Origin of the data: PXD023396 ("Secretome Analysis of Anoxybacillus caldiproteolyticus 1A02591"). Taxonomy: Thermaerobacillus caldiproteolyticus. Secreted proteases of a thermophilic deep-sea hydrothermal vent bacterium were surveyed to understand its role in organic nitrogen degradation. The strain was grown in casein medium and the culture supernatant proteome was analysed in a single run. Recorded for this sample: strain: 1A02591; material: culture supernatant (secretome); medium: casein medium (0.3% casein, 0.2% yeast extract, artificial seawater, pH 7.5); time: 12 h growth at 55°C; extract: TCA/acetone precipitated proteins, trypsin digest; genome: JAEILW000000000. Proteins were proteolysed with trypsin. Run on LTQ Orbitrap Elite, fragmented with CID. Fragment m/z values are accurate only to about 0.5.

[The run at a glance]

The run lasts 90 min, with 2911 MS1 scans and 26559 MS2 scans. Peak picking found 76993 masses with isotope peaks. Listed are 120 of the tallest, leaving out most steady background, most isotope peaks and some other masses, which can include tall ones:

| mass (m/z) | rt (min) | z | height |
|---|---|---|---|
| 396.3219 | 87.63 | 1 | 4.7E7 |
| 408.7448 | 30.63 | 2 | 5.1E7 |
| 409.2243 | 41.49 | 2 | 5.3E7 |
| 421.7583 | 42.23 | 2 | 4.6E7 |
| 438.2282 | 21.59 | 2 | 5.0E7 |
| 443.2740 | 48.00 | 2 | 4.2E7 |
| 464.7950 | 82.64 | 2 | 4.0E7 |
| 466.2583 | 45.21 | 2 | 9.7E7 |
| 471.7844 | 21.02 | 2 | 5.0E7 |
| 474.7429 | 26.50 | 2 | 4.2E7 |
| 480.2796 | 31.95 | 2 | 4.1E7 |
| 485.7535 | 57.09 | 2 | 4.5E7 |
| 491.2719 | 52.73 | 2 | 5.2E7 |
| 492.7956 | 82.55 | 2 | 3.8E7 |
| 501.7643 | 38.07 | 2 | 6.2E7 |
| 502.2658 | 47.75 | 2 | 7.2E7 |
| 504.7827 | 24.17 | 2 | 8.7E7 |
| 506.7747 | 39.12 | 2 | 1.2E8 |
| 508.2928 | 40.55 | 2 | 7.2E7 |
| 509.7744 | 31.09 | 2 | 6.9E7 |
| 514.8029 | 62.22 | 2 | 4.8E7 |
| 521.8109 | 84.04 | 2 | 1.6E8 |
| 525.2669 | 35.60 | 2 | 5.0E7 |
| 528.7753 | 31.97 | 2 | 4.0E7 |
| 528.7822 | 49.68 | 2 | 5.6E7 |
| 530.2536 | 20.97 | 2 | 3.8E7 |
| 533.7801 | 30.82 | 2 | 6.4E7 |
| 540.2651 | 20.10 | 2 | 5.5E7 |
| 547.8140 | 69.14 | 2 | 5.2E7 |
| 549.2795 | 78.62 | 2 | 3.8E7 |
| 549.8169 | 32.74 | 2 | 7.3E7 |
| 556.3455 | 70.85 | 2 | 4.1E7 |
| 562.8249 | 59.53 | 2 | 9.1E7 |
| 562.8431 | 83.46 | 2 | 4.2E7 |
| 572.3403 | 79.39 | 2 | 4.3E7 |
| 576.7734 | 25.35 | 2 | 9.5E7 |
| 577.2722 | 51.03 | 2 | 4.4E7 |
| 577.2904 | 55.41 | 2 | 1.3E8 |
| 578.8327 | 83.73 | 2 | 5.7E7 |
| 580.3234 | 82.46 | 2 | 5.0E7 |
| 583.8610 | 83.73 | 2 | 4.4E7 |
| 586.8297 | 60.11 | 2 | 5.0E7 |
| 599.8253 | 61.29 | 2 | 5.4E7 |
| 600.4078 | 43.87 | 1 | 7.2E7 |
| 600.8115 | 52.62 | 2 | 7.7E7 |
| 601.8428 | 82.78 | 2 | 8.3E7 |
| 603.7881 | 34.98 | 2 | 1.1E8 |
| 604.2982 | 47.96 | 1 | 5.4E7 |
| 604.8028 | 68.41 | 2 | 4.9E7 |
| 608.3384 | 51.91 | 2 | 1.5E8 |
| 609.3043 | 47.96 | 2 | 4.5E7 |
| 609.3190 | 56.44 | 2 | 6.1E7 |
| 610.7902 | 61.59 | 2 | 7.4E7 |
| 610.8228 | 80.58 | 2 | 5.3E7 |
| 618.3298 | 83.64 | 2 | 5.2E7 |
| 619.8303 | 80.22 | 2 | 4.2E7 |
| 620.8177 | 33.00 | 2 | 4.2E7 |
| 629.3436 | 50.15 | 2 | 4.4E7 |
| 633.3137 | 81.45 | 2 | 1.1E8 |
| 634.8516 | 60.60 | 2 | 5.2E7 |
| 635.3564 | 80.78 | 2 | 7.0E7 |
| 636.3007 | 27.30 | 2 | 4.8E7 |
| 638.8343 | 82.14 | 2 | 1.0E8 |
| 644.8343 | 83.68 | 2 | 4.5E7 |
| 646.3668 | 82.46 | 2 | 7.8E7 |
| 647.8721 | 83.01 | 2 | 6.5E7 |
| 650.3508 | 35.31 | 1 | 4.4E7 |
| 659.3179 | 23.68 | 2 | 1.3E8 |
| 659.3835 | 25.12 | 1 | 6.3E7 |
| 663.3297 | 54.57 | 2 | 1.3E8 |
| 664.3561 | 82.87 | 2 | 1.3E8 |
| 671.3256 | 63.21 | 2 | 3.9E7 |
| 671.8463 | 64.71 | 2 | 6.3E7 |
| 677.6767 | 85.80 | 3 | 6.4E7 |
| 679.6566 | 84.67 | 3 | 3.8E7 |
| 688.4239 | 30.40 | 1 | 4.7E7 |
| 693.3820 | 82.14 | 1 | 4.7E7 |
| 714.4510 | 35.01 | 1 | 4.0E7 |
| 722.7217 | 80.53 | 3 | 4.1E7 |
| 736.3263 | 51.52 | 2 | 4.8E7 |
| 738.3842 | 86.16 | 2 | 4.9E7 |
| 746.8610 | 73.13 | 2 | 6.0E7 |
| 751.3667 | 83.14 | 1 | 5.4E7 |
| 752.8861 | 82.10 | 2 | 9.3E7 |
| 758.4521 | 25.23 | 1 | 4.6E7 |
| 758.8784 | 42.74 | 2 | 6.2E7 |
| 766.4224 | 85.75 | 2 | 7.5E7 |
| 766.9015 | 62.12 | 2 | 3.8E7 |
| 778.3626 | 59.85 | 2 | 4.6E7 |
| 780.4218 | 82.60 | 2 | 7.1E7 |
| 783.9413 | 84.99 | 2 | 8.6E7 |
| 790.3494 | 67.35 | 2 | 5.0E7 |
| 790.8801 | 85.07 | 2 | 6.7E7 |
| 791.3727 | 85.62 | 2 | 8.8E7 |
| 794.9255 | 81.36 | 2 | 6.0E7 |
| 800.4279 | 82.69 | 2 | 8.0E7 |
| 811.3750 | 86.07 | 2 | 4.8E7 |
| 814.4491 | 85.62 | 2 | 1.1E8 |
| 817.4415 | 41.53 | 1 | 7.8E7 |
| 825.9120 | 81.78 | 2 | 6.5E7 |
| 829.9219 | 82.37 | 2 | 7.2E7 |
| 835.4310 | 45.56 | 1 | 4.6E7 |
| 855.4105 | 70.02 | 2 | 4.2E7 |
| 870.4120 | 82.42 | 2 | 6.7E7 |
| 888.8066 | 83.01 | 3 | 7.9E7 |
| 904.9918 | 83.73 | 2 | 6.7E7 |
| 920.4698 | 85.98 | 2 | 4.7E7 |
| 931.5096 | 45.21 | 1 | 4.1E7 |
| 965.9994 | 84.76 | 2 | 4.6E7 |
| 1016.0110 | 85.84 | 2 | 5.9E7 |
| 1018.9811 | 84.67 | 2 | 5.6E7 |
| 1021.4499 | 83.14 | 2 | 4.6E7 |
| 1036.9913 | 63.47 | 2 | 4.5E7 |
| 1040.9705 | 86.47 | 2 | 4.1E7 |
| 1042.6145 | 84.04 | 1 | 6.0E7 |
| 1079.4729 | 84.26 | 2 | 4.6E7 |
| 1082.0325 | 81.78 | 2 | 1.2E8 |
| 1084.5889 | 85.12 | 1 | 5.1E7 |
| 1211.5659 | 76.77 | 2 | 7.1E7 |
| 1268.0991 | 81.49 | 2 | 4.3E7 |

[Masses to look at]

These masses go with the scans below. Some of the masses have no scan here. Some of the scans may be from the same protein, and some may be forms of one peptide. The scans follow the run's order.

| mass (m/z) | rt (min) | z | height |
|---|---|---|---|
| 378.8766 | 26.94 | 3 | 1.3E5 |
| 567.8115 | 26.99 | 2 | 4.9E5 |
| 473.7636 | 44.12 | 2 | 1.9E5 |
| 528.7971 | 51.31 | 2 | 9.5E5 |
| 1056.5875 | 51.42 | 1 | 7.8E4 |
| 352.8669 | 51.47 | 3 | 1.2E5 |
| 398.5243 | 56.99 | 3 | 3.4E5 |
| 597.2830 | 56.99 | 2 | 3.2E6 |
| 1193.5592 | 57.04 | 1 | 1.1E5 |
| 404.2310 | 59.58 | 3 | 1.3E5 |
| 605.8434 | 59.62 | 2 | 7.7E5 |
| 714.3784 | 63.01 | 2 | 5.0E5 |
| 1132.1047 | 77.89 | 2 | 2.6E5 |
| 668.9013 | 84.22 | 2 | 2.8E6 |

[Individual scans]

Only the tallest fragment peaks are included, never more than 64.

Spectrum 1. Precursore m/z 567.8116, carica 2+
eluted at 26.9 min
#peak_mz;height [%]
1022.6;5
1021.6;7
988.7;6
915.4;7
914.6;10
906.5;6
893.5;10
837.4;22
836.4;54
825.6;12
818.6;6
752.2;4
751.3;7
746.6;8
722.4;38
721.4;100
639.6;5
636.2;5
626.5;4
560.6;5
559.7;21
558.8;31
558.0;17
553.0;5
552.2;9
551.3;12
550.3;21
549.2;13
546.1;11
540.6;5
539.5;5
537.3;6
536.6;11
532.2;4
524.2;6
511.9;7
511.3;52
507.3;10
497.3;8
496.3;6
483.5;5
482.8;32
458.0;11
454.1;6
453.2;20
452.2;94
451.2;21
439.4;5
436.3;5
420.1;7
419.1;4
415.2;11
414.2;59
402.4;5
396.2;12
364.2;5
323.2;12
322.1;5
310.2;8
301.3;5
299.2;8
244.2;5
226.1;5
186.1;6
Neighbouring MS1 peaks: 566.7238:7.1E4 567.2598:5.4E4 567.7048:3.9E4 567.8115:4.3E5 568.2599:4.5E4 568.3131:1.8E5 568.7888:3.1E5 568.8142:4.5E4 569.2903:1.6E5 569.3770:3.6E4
What it could be: {"IGKDPQSVYK": "99%"}
Peaks accounted for: 310.2 = y2 +YK, 496.3 = y4 +SV, 721.4 = y6 +PQ, 836.4 = y7 +D, 482.8 = y8^2 +K, 1021.6 = y9 +G, 299.2 = b3 +IGK, 414.2 = b4 +D, 511.3 = b5 +P, 396.2 = b4-H2O, 558.8 = prec-H2O^2, 415.2 = b4 13C, 722.4 = y6 13C, 837.4 = y7 13C, 1022.6 = y9 13C

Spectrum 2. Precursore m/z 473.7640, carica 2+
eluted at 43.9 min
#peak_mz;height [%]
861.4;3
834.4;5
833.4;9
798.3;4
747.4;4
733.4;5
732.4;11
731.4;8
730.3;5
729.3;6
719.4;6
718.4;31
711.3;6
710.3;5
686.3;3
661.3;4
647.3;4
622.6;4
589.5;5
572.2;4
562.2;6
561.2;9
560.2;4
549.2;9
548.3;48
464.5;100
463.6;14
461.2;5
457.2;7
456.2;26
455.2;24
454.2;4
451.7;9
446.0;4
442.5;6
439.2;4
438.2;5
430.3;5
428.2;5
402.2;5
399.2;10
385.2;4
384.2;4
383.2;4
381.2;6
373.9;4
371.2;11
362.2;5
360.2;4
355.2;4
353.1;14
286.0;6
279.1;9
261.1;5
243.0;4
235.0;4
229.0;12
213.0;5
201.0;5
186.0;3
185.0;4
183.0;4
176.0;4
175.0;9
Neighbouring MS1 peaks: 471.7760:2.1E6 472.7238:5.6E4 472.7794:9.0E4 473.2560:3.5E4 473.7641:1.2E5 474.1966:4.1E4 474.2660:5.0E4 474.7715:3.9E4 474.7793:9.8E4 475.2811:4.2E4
What it could be: {"IDGISVTNK": "99%"}
Peaks accounted for: 261.1 = y2 +NK, 362.2 = y3 +T, 461.2 = y4 +V, 548.3 = y5 +S, 661.3 = y6 +I, 718.4 = y7 +G, 833.4 = y8 +D, 229.0 = b2 +ID, 286.0 = b3 +G, 399.2 = b4 +I, 686.3 = b7 +SVT, 381.2 = b4-H2O, 201.0 = a2, 371.2 = a4, 464.5 = prec-H2O^2, 549.2 = y5 13C, 719.4 = y7 13C, 834.4 = y8 13C

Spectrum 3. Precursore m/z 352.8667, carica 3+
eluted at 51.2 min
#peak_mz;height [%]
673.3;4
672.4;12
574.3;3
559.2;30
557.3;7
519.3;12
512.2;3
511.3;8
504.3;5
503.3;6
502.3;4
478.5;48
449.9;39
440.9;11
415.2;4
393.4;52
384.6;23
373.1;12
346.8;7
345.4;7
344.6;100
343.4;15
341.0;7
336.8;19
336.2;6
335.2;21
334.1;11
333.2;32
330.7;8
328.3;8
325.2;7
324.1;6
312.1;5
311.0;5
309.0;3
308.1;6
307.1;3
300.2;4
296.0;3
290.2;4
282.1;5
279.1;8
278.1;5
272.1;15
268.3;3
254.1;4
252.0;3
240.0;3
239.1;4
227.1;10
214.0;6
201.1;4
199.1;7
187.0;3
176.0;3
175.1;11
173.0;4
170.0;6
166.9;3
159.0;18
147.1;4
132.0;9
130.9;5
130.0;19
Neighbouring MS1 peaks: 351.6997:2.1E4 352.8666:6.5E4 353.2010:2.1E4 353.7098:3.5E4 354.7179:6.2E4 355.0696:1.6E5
What it could be: {"TGLIGTVHMK": "99%"}
Peaks accounted for: 147.1 = y1 +K, 278.1 = y2 +M, 415.2 = y3 +H, 672.4 = y6 +GTV, 336.8 = y6^2, 393.4 = y7^2 +I, 449.9 = y8^2 +L, 478.5 = y9^2 +G, 159.0 = b2 +TG, 130.0 = y1-NH3, 440.9 = y8-H2O^2, 272.1 = b3 or b6^2, 673.3 = y6 13C

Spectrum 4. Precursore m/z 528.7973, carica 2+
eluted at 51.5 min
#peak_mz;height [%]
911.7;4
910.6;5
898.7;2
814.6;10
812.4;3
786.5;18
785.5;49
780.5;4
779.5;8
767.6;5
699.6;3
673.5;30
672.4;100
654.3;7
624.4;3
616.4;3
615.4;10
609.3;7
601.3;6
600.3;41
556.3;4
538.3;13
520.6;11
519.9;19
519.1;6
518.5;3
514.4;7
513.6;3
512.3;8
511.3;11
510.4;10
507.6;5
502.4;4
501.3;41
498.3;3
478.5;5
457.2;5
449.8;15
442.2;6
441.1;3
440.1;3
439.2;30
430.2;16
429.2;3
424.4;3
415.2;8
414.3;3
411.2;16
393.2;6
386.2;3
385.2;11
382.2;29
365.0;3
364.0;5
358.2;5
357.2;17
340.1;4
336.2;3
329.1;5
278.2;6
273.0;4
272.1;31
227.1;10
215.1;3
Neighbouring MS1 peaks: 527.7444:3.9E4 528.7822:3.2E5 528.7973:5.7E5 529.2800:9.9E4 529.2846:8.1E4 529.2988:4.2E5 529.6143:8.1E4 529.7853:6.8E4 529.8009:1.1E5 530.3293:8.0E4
Same neutral mass as scan 3, at another charge and at about the same time. The peaks in common include scan 3's y2, y3, y6, y7^2 and y8^2.
What it could be: {"TGLIGTVHMK": "99%"}
Peaks accounted for: 278.2 = y2 +MK, 415.2 = y3 +H, 514.4 = y4 +V, 615.4 = y5 +T, 672.4 = y6 +G, 785.5 = y7 +I, 393.2 = y7^2, 449.8 = y8^2 +L, 272.1 = b3 +TGL, 385.2 = b4 +I, 442.2 = b5 +G, 779.5 = b8 +TVH, 910.6 = b9 +M, 654.3 = y6-H2O, 624.4 = b7-H2O, 357.2 = a4, 414.3 = a5, 519.9 = prec-H2O^2, 520.6 = prec-NH3^2, 386.2 = b4 13C, 616.4 = y5 13C, 673.5 = y6 13C, 780.5 = b8 13C, 786.5 = y7 13C, 911.7 = b9 13C

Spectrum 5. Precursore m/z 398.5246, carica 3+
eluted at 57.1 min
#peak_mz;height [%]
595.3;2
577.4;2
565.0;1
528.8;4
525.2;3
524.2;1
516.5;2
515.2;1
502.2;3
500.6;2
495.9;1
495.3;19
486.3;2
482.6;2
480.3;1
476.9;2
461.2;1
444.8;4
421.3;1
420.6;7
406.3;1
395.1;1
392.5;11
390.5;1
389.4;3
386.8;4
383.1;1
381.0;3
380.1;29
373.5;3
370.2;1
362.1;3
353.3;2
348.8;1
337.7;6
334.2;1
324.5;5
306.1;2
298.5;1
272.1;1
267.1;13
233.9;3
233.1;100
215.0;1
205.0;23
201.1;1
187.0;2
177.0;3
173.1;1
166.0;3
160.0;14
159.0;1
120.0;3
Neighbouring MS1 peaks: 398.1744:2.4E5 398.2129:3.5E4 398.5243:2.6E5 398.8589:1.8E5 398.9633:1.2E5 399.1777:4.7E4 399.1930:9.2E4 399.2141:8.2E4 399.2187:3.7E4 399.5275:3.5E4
What it could be: {"GFTVDGHDFAK": "99%"}
Peaks accounted for: 337.7 = y6^2, 444.8 = y8^2 +VD, 495.3 = y9^2 +T, 205.0 = b2 +GF, 502.2 = b5-H2O, 177.0 = a2, 392.5 = prec-H2O^3, 120.0 = immonium F

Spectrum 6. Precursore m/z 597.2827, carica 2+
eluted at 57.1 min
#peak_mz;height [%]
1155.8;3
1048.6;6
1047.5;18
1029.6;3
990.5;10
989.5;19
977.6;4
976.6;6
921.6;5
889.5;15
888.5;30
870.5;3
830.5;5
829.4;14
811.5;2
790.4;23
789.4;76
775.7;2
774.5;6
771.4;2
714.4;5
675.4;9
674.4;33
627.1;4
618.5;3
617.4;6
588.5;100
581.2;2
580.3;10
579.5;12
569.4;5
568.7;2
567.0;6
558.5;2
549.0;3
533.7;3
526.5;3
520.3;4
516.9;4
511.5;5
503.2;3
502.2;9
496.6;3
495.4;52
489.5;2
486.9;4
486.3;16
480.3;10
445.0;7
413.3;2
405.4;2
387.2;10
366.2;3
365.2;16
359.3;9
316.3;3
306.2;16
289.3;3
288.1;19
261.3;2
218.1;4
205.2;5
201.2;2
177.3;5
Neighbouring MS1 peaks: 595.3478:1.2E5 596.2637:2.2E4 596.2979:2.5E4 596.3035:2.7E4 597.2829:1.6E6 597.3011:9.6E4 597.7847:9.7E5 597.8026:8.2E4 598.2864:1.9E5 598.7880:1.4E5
What it could be: {"GFTVDGHDFAK": "99%"}
Peaks accounted for: 218.1 = y2 +AK, 365.2 = y3 +F, 480.3 = y4 +D, 617.4 = y5 +H, 674.4 = y6 +G, 789.4 = y7 +D, 888.5 = y8 +V, 989.5 = y9 +T, 495.4 = y9^2, 205.2 = b2 +GF, 306.2 = b3 +T, 405.4 = b4 +V, 520.3 = b5 +D, 714.4 = b7 +GH, 829.4 = b8 +D, 1047.5 = b10 +FA, 201.2 = y2-NH3, 771.4 = y7-H2O, 870.5 = y8-H2O, 486.3 = y9-H2O^2, 288.1 = b3-H2O, 387.2 = b4-H2O, 502.2 = b5-H2O, 811.5 = b8-H2O, 1029.6 = b10-H2O, 177.3 = a2, 588.5 = prec-H2O^2, 366.2 = y3 13C, 503.2 = b5-H2O 13C, 675.4 = y6 13C, 790.4 = y7 13C, 830.5 = b8 13C, 889.5 = y8 13C, 990.5 = y9 13C, 1048.6 = b10 13C

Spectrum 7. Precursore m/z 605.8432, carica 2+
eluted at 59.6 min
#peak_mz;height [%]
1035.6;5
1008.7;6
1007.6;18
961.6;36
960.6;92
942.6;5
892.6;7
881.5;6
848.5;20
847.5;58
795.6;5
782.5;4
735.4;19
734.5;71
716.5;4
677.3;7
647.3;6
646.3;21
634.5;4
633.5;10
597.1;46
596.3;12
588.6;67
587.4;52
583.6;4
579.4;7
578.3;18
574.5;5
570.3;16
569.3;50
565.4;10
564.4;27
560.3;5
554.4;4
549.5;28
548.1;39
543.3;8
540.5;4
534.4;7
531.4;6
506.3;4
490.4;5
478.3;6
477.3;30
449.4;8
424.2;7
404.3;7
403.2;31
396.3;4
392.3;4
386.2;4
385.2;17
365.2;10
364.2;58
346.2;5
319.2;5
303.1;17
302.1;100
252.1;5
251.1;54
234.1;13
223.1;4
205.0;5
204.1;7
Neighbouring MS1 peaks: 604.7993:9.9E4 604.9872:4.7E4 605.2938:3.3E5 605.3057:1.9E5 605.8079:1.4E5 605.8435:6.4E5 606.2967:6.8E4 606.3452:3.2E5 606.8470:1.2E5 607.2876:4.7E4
What it could be: {"LHLIGVTGTN(+0.98)GK": "98%"}
Peaks accounted for: 204.1 = y2 +GK, 319.2 = y3 +N(+0.98), 578.3 = y6 +TGT, 677.3 = y7 +V, 734.5 = y8 +G, 847.5 = y9 +I, 424.2 = y9^2, 960.6 = y10 +L, 549.5 = y11^2 +H, 251.1 = b2 +LH, 364.2 = b3 +L, 534.4 = b5 +IG, 633.5 = b6 +V, 892.6 = b9 +TGT, 1007.6 = b10 +N(+0.98), 403.2 = y4-NH3, 560.3 = y6-H2O, 942.6 = y10-H2O, 346.2 = b3-H2O, 716.5 = b7-H2O, 223.1 = a2, 449.4 = a4, 506.3 = a5, 477.3 = y5 or b4, 597.1 = prec-H2O^2, 365.2 = b3 13C, 404.3 = y4-NH3 13C, 579.4 = y6 13C, 634.5 = b6 13C, 735.4 = y8 13C, 848.5 = y9 13C, 961.6 = y10 13C, 1008.7 = b10 13C

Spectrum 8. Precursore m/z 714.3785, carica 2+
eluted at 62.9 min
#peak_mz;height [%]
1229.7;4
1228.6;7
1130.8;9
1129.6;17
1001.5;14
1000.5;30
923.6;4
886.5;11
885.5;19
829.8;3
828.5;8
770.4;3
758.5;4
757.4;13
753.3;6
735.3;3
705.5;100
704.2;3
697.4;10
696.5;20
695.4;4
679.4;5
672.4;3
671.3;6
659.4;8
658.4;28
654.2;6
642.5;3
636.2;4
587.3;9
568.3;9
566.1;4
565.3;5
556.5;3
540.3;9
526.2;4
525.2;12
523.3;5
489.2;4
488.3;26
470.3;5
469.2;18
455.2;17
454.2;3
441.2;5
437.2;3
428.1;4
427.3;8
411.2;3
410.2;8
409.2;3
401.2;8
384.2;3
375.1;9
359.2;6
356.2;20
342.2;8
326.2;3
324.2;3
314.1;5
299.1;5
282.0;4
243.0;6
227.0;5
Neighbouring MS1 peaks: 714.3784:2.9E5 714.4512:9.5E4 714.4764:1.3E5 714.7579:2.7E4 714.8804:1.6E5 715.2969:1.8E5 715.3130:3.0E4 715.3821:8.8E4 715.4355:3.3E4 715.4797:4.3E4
What it could be: {"QAVEN(+0.98)GAVAVIAER": "99%"}
Peaks accounted for: 375.1 = y3 +AER, 488.3 = y4 +I, 587.3 = y5 +V, 658.4 = y6 +A, 757.4 = y7 +V, 828.5 = y8 +A, 885.5 = y9 +G, 1000.5 = y10 +N(+0.98), 1129.6 = y11 +E, 565.3 = y11^2, 1228.6 = y12 +V, 299.1 = b3 +QAV, 671.3 = b7, 770.4 = b8 +V, 282.0 = b3-NH3, 410.2 = b4-H2O, 525.2 = b5-H2O, 654.2 = b7-NH3, 753.3 = b8-NH3, 705.5 = prec-H2O^2, 489.2 = y4 13C, 659.4 = y6 13C, 758.5 = y7 13C, 886.5 = y9 13C, 1001.5 = y10 13C, 1130.8 = y11 13C, 1229.7 = y12 13C

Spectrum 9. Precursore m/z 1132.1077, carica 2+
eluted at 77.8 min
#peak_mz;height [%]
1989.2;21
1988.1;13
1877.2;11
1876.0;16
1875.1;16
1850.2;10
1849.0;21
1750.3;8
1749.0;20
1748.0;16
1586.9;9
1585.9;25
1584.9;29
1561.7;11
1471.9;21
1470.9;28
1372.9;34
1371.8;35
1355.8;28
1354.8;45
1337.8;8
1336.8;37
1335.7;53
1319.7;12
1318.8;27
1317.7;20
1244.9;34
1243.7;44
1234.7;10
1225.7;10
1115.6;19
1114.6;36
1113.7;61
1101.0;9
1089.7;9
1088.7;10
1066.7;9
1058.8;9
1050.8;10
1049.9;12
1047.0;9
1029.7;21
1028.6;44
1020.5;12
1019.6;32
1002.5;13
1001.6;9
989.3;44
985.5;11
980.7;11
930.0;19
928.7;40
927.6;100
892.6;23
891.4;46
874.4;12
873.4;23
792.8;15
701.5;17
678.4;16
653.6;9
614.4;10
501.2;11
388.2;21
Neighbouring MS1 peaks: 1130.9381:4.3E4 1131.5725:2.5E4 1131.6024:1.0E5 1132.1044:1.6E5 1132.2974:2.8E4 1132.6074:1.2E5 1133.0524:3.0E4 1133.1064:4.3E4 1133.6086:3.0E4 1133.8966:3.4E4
What it could be: {"IGDKTYNVQNTTPESLILQK with an M+1 precursor": "99%"}
Peaks accounted for: 388.2 = y3 +LQK, 501.2 = y4 +I, 614.4 = y5 +L, 701.5 = y6 +S, 927.6 = y8 +PE, 1028.6 = y9 +T, 1243.7 = y11 +NT, 1371.8 = y12 +Q, 1470.9 = y13 +V, 1584.9 = y14 +N, 1748.0 = y15 +Y, 1849.0 = y16 +T, 989.3 = y17^2 +K, 678.4 = b6, 891.4 = b8 +NV, 1019.6 = b9 +Q, 1234.7 = b11 +NT, 1335.7 = b12 +T, 1561.7 = b14 +PE, 1875.1 = b17 +SLI, 1988.1 = b18 +L, 1058.8 = b19^2 +Q, 1225.7 = y11-H2O, 1354.8 = y12-NH3, 873.4 = b8-H2O, 1001.6 = b9-H2O, 1002.5 = b9-NH3, 1317.7 = b12-H2O, 1318.8 = b12-NH3, 892.6 = b8 13C, 928.7 = y8 13C, 1020.5 = b9 13C, 1029.7 = y9 13C, 1244.9 = y11 13C, 1319.7 = b12-NH3 13C, 1336.8 = b12 13C, 1355.8 = y12-NH3 13C, 1372.9 = y12 13C, 1471.9 = y13 13C, 1585.9 = y14 13C, 1749.0 = y15 13C, 1850.2 = y16 13C, 1876.0 = b17 13C

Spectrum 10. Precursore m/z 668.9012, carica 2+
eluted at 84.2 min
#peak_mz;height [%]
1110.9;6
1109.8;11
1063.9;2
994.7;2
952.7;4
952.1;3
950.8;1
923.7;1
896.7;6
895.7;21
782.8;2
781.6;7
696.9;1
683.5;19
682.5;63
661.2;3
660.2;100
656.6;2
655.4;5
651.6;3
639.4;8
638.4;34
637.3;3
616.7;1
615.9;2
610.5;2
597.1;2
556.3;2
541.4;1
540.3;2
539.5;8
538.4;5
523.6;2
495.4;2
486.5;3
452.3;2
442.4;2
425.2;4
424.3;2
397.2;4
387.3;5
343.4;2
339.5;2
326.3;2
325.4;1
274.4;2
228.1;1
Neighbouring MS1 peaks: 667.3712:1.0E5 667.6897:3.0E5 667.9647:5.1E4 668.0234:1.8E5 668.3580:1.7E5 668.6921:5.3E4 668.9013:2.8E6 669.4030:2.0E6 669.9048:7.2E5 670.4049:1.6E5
What it could be: {"QVDVNVPVVIVR": "99%"}
Peaks accounted for: 274.4 = y2 +VR, 387.3 = y3 +I, 486.5 = y4 +V, 682.5 = y6 +PV, 781.6 = y7 +V, 895.7 = y8 +N, 994.7 = y9 +V, 1109.8 = y10 +D, 343.4 = b3 +QVD, 655.4 = b6 +VNV, 424.3 = b4-H2O, 425.2 = b4-NH3, 538.4 = b5-H2O, 539.5 = b5-NH3, 637.3 = b6-H2O, 638.4 = b6-NH3, 660.2 = prec-H2O^2, 540.3 = b5-NH3 13C, 639.4 = b6-NH3 13C, 656.6 = b6 13C, 683.5 = y6 13C, 896.7 = y8 13C, 1110.9 = y10 13C

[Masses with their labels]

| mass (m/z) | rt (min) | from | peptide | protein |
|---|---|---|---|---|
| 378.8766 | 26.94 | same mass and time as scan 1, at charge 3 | IGKDPQSVYK | Cys-tRNA(Pro)/Cys-tRNA(Cys) deacylase (A0A7W0BY54) |
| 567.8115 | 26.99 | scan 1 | IGKDPQSVYK | Cys-tRNA(Pro)/Cys-tRNA(Cys) deacylase (A0A7W0BY54) |
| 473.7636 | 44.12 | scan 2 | IDGISVTNK | Cys-tRNA(Pro)/Cys-tRNA(Cys) deacylase (A0A7W0BY54) |
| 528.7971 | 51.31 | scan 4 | TGLIGTVHMK | murE |
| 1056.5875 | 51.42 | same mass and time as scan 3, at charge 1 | TGLIGTVHMK | murE |
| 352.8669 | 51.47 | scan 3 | TGLIGTVHMK | murE |
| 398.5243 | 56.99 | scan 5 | GFTVDGHDFAK | murE |
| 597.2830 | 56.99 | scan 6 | GFTVDGHDFAK | murE |
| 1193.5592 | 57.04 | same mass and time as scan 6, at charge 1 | GFTVDGHDFAK | murE |
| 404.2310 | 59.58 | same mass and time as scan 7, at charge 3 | LHLIGVTGTN(+0.98)GK | murE |
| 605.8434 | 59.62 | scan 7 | LHLIGVTGTN(+0.98)GK | murE |
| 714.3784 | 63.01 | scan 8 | QAVEN(+0.98)GAVAVIAER | murE |
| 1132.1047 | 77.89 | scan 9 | IGDKTYNVQNTTPESLILQK with an M+1 precursor | murE |
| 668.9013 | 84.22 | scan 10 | QVDVNVPVVIVR | murE |

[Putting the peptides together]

- Scans 1 and 2: 2 peptides of Cys-tRNA(Pro)/Cys-tRNA(Cys) deacylase (HNR31_002074, A0A7W0BY54, Thermaerobacillus caldiproteolyticus). These scans cover residues 31-49 of its 160 residues.
- Scans 3, 4, 5, 6, 7, 8, 9 and 10: 6 peptides of UDP-N-acetylmuramoyl-L-alanyl-D-glutamate--2,6-diaminopimelate ligase (murE, A0A7V9Z4W7, Thermaerobacillus caldiproteolyticus). These scans cover residues 44-80, 101-112 and 130-159 of its 490 residues.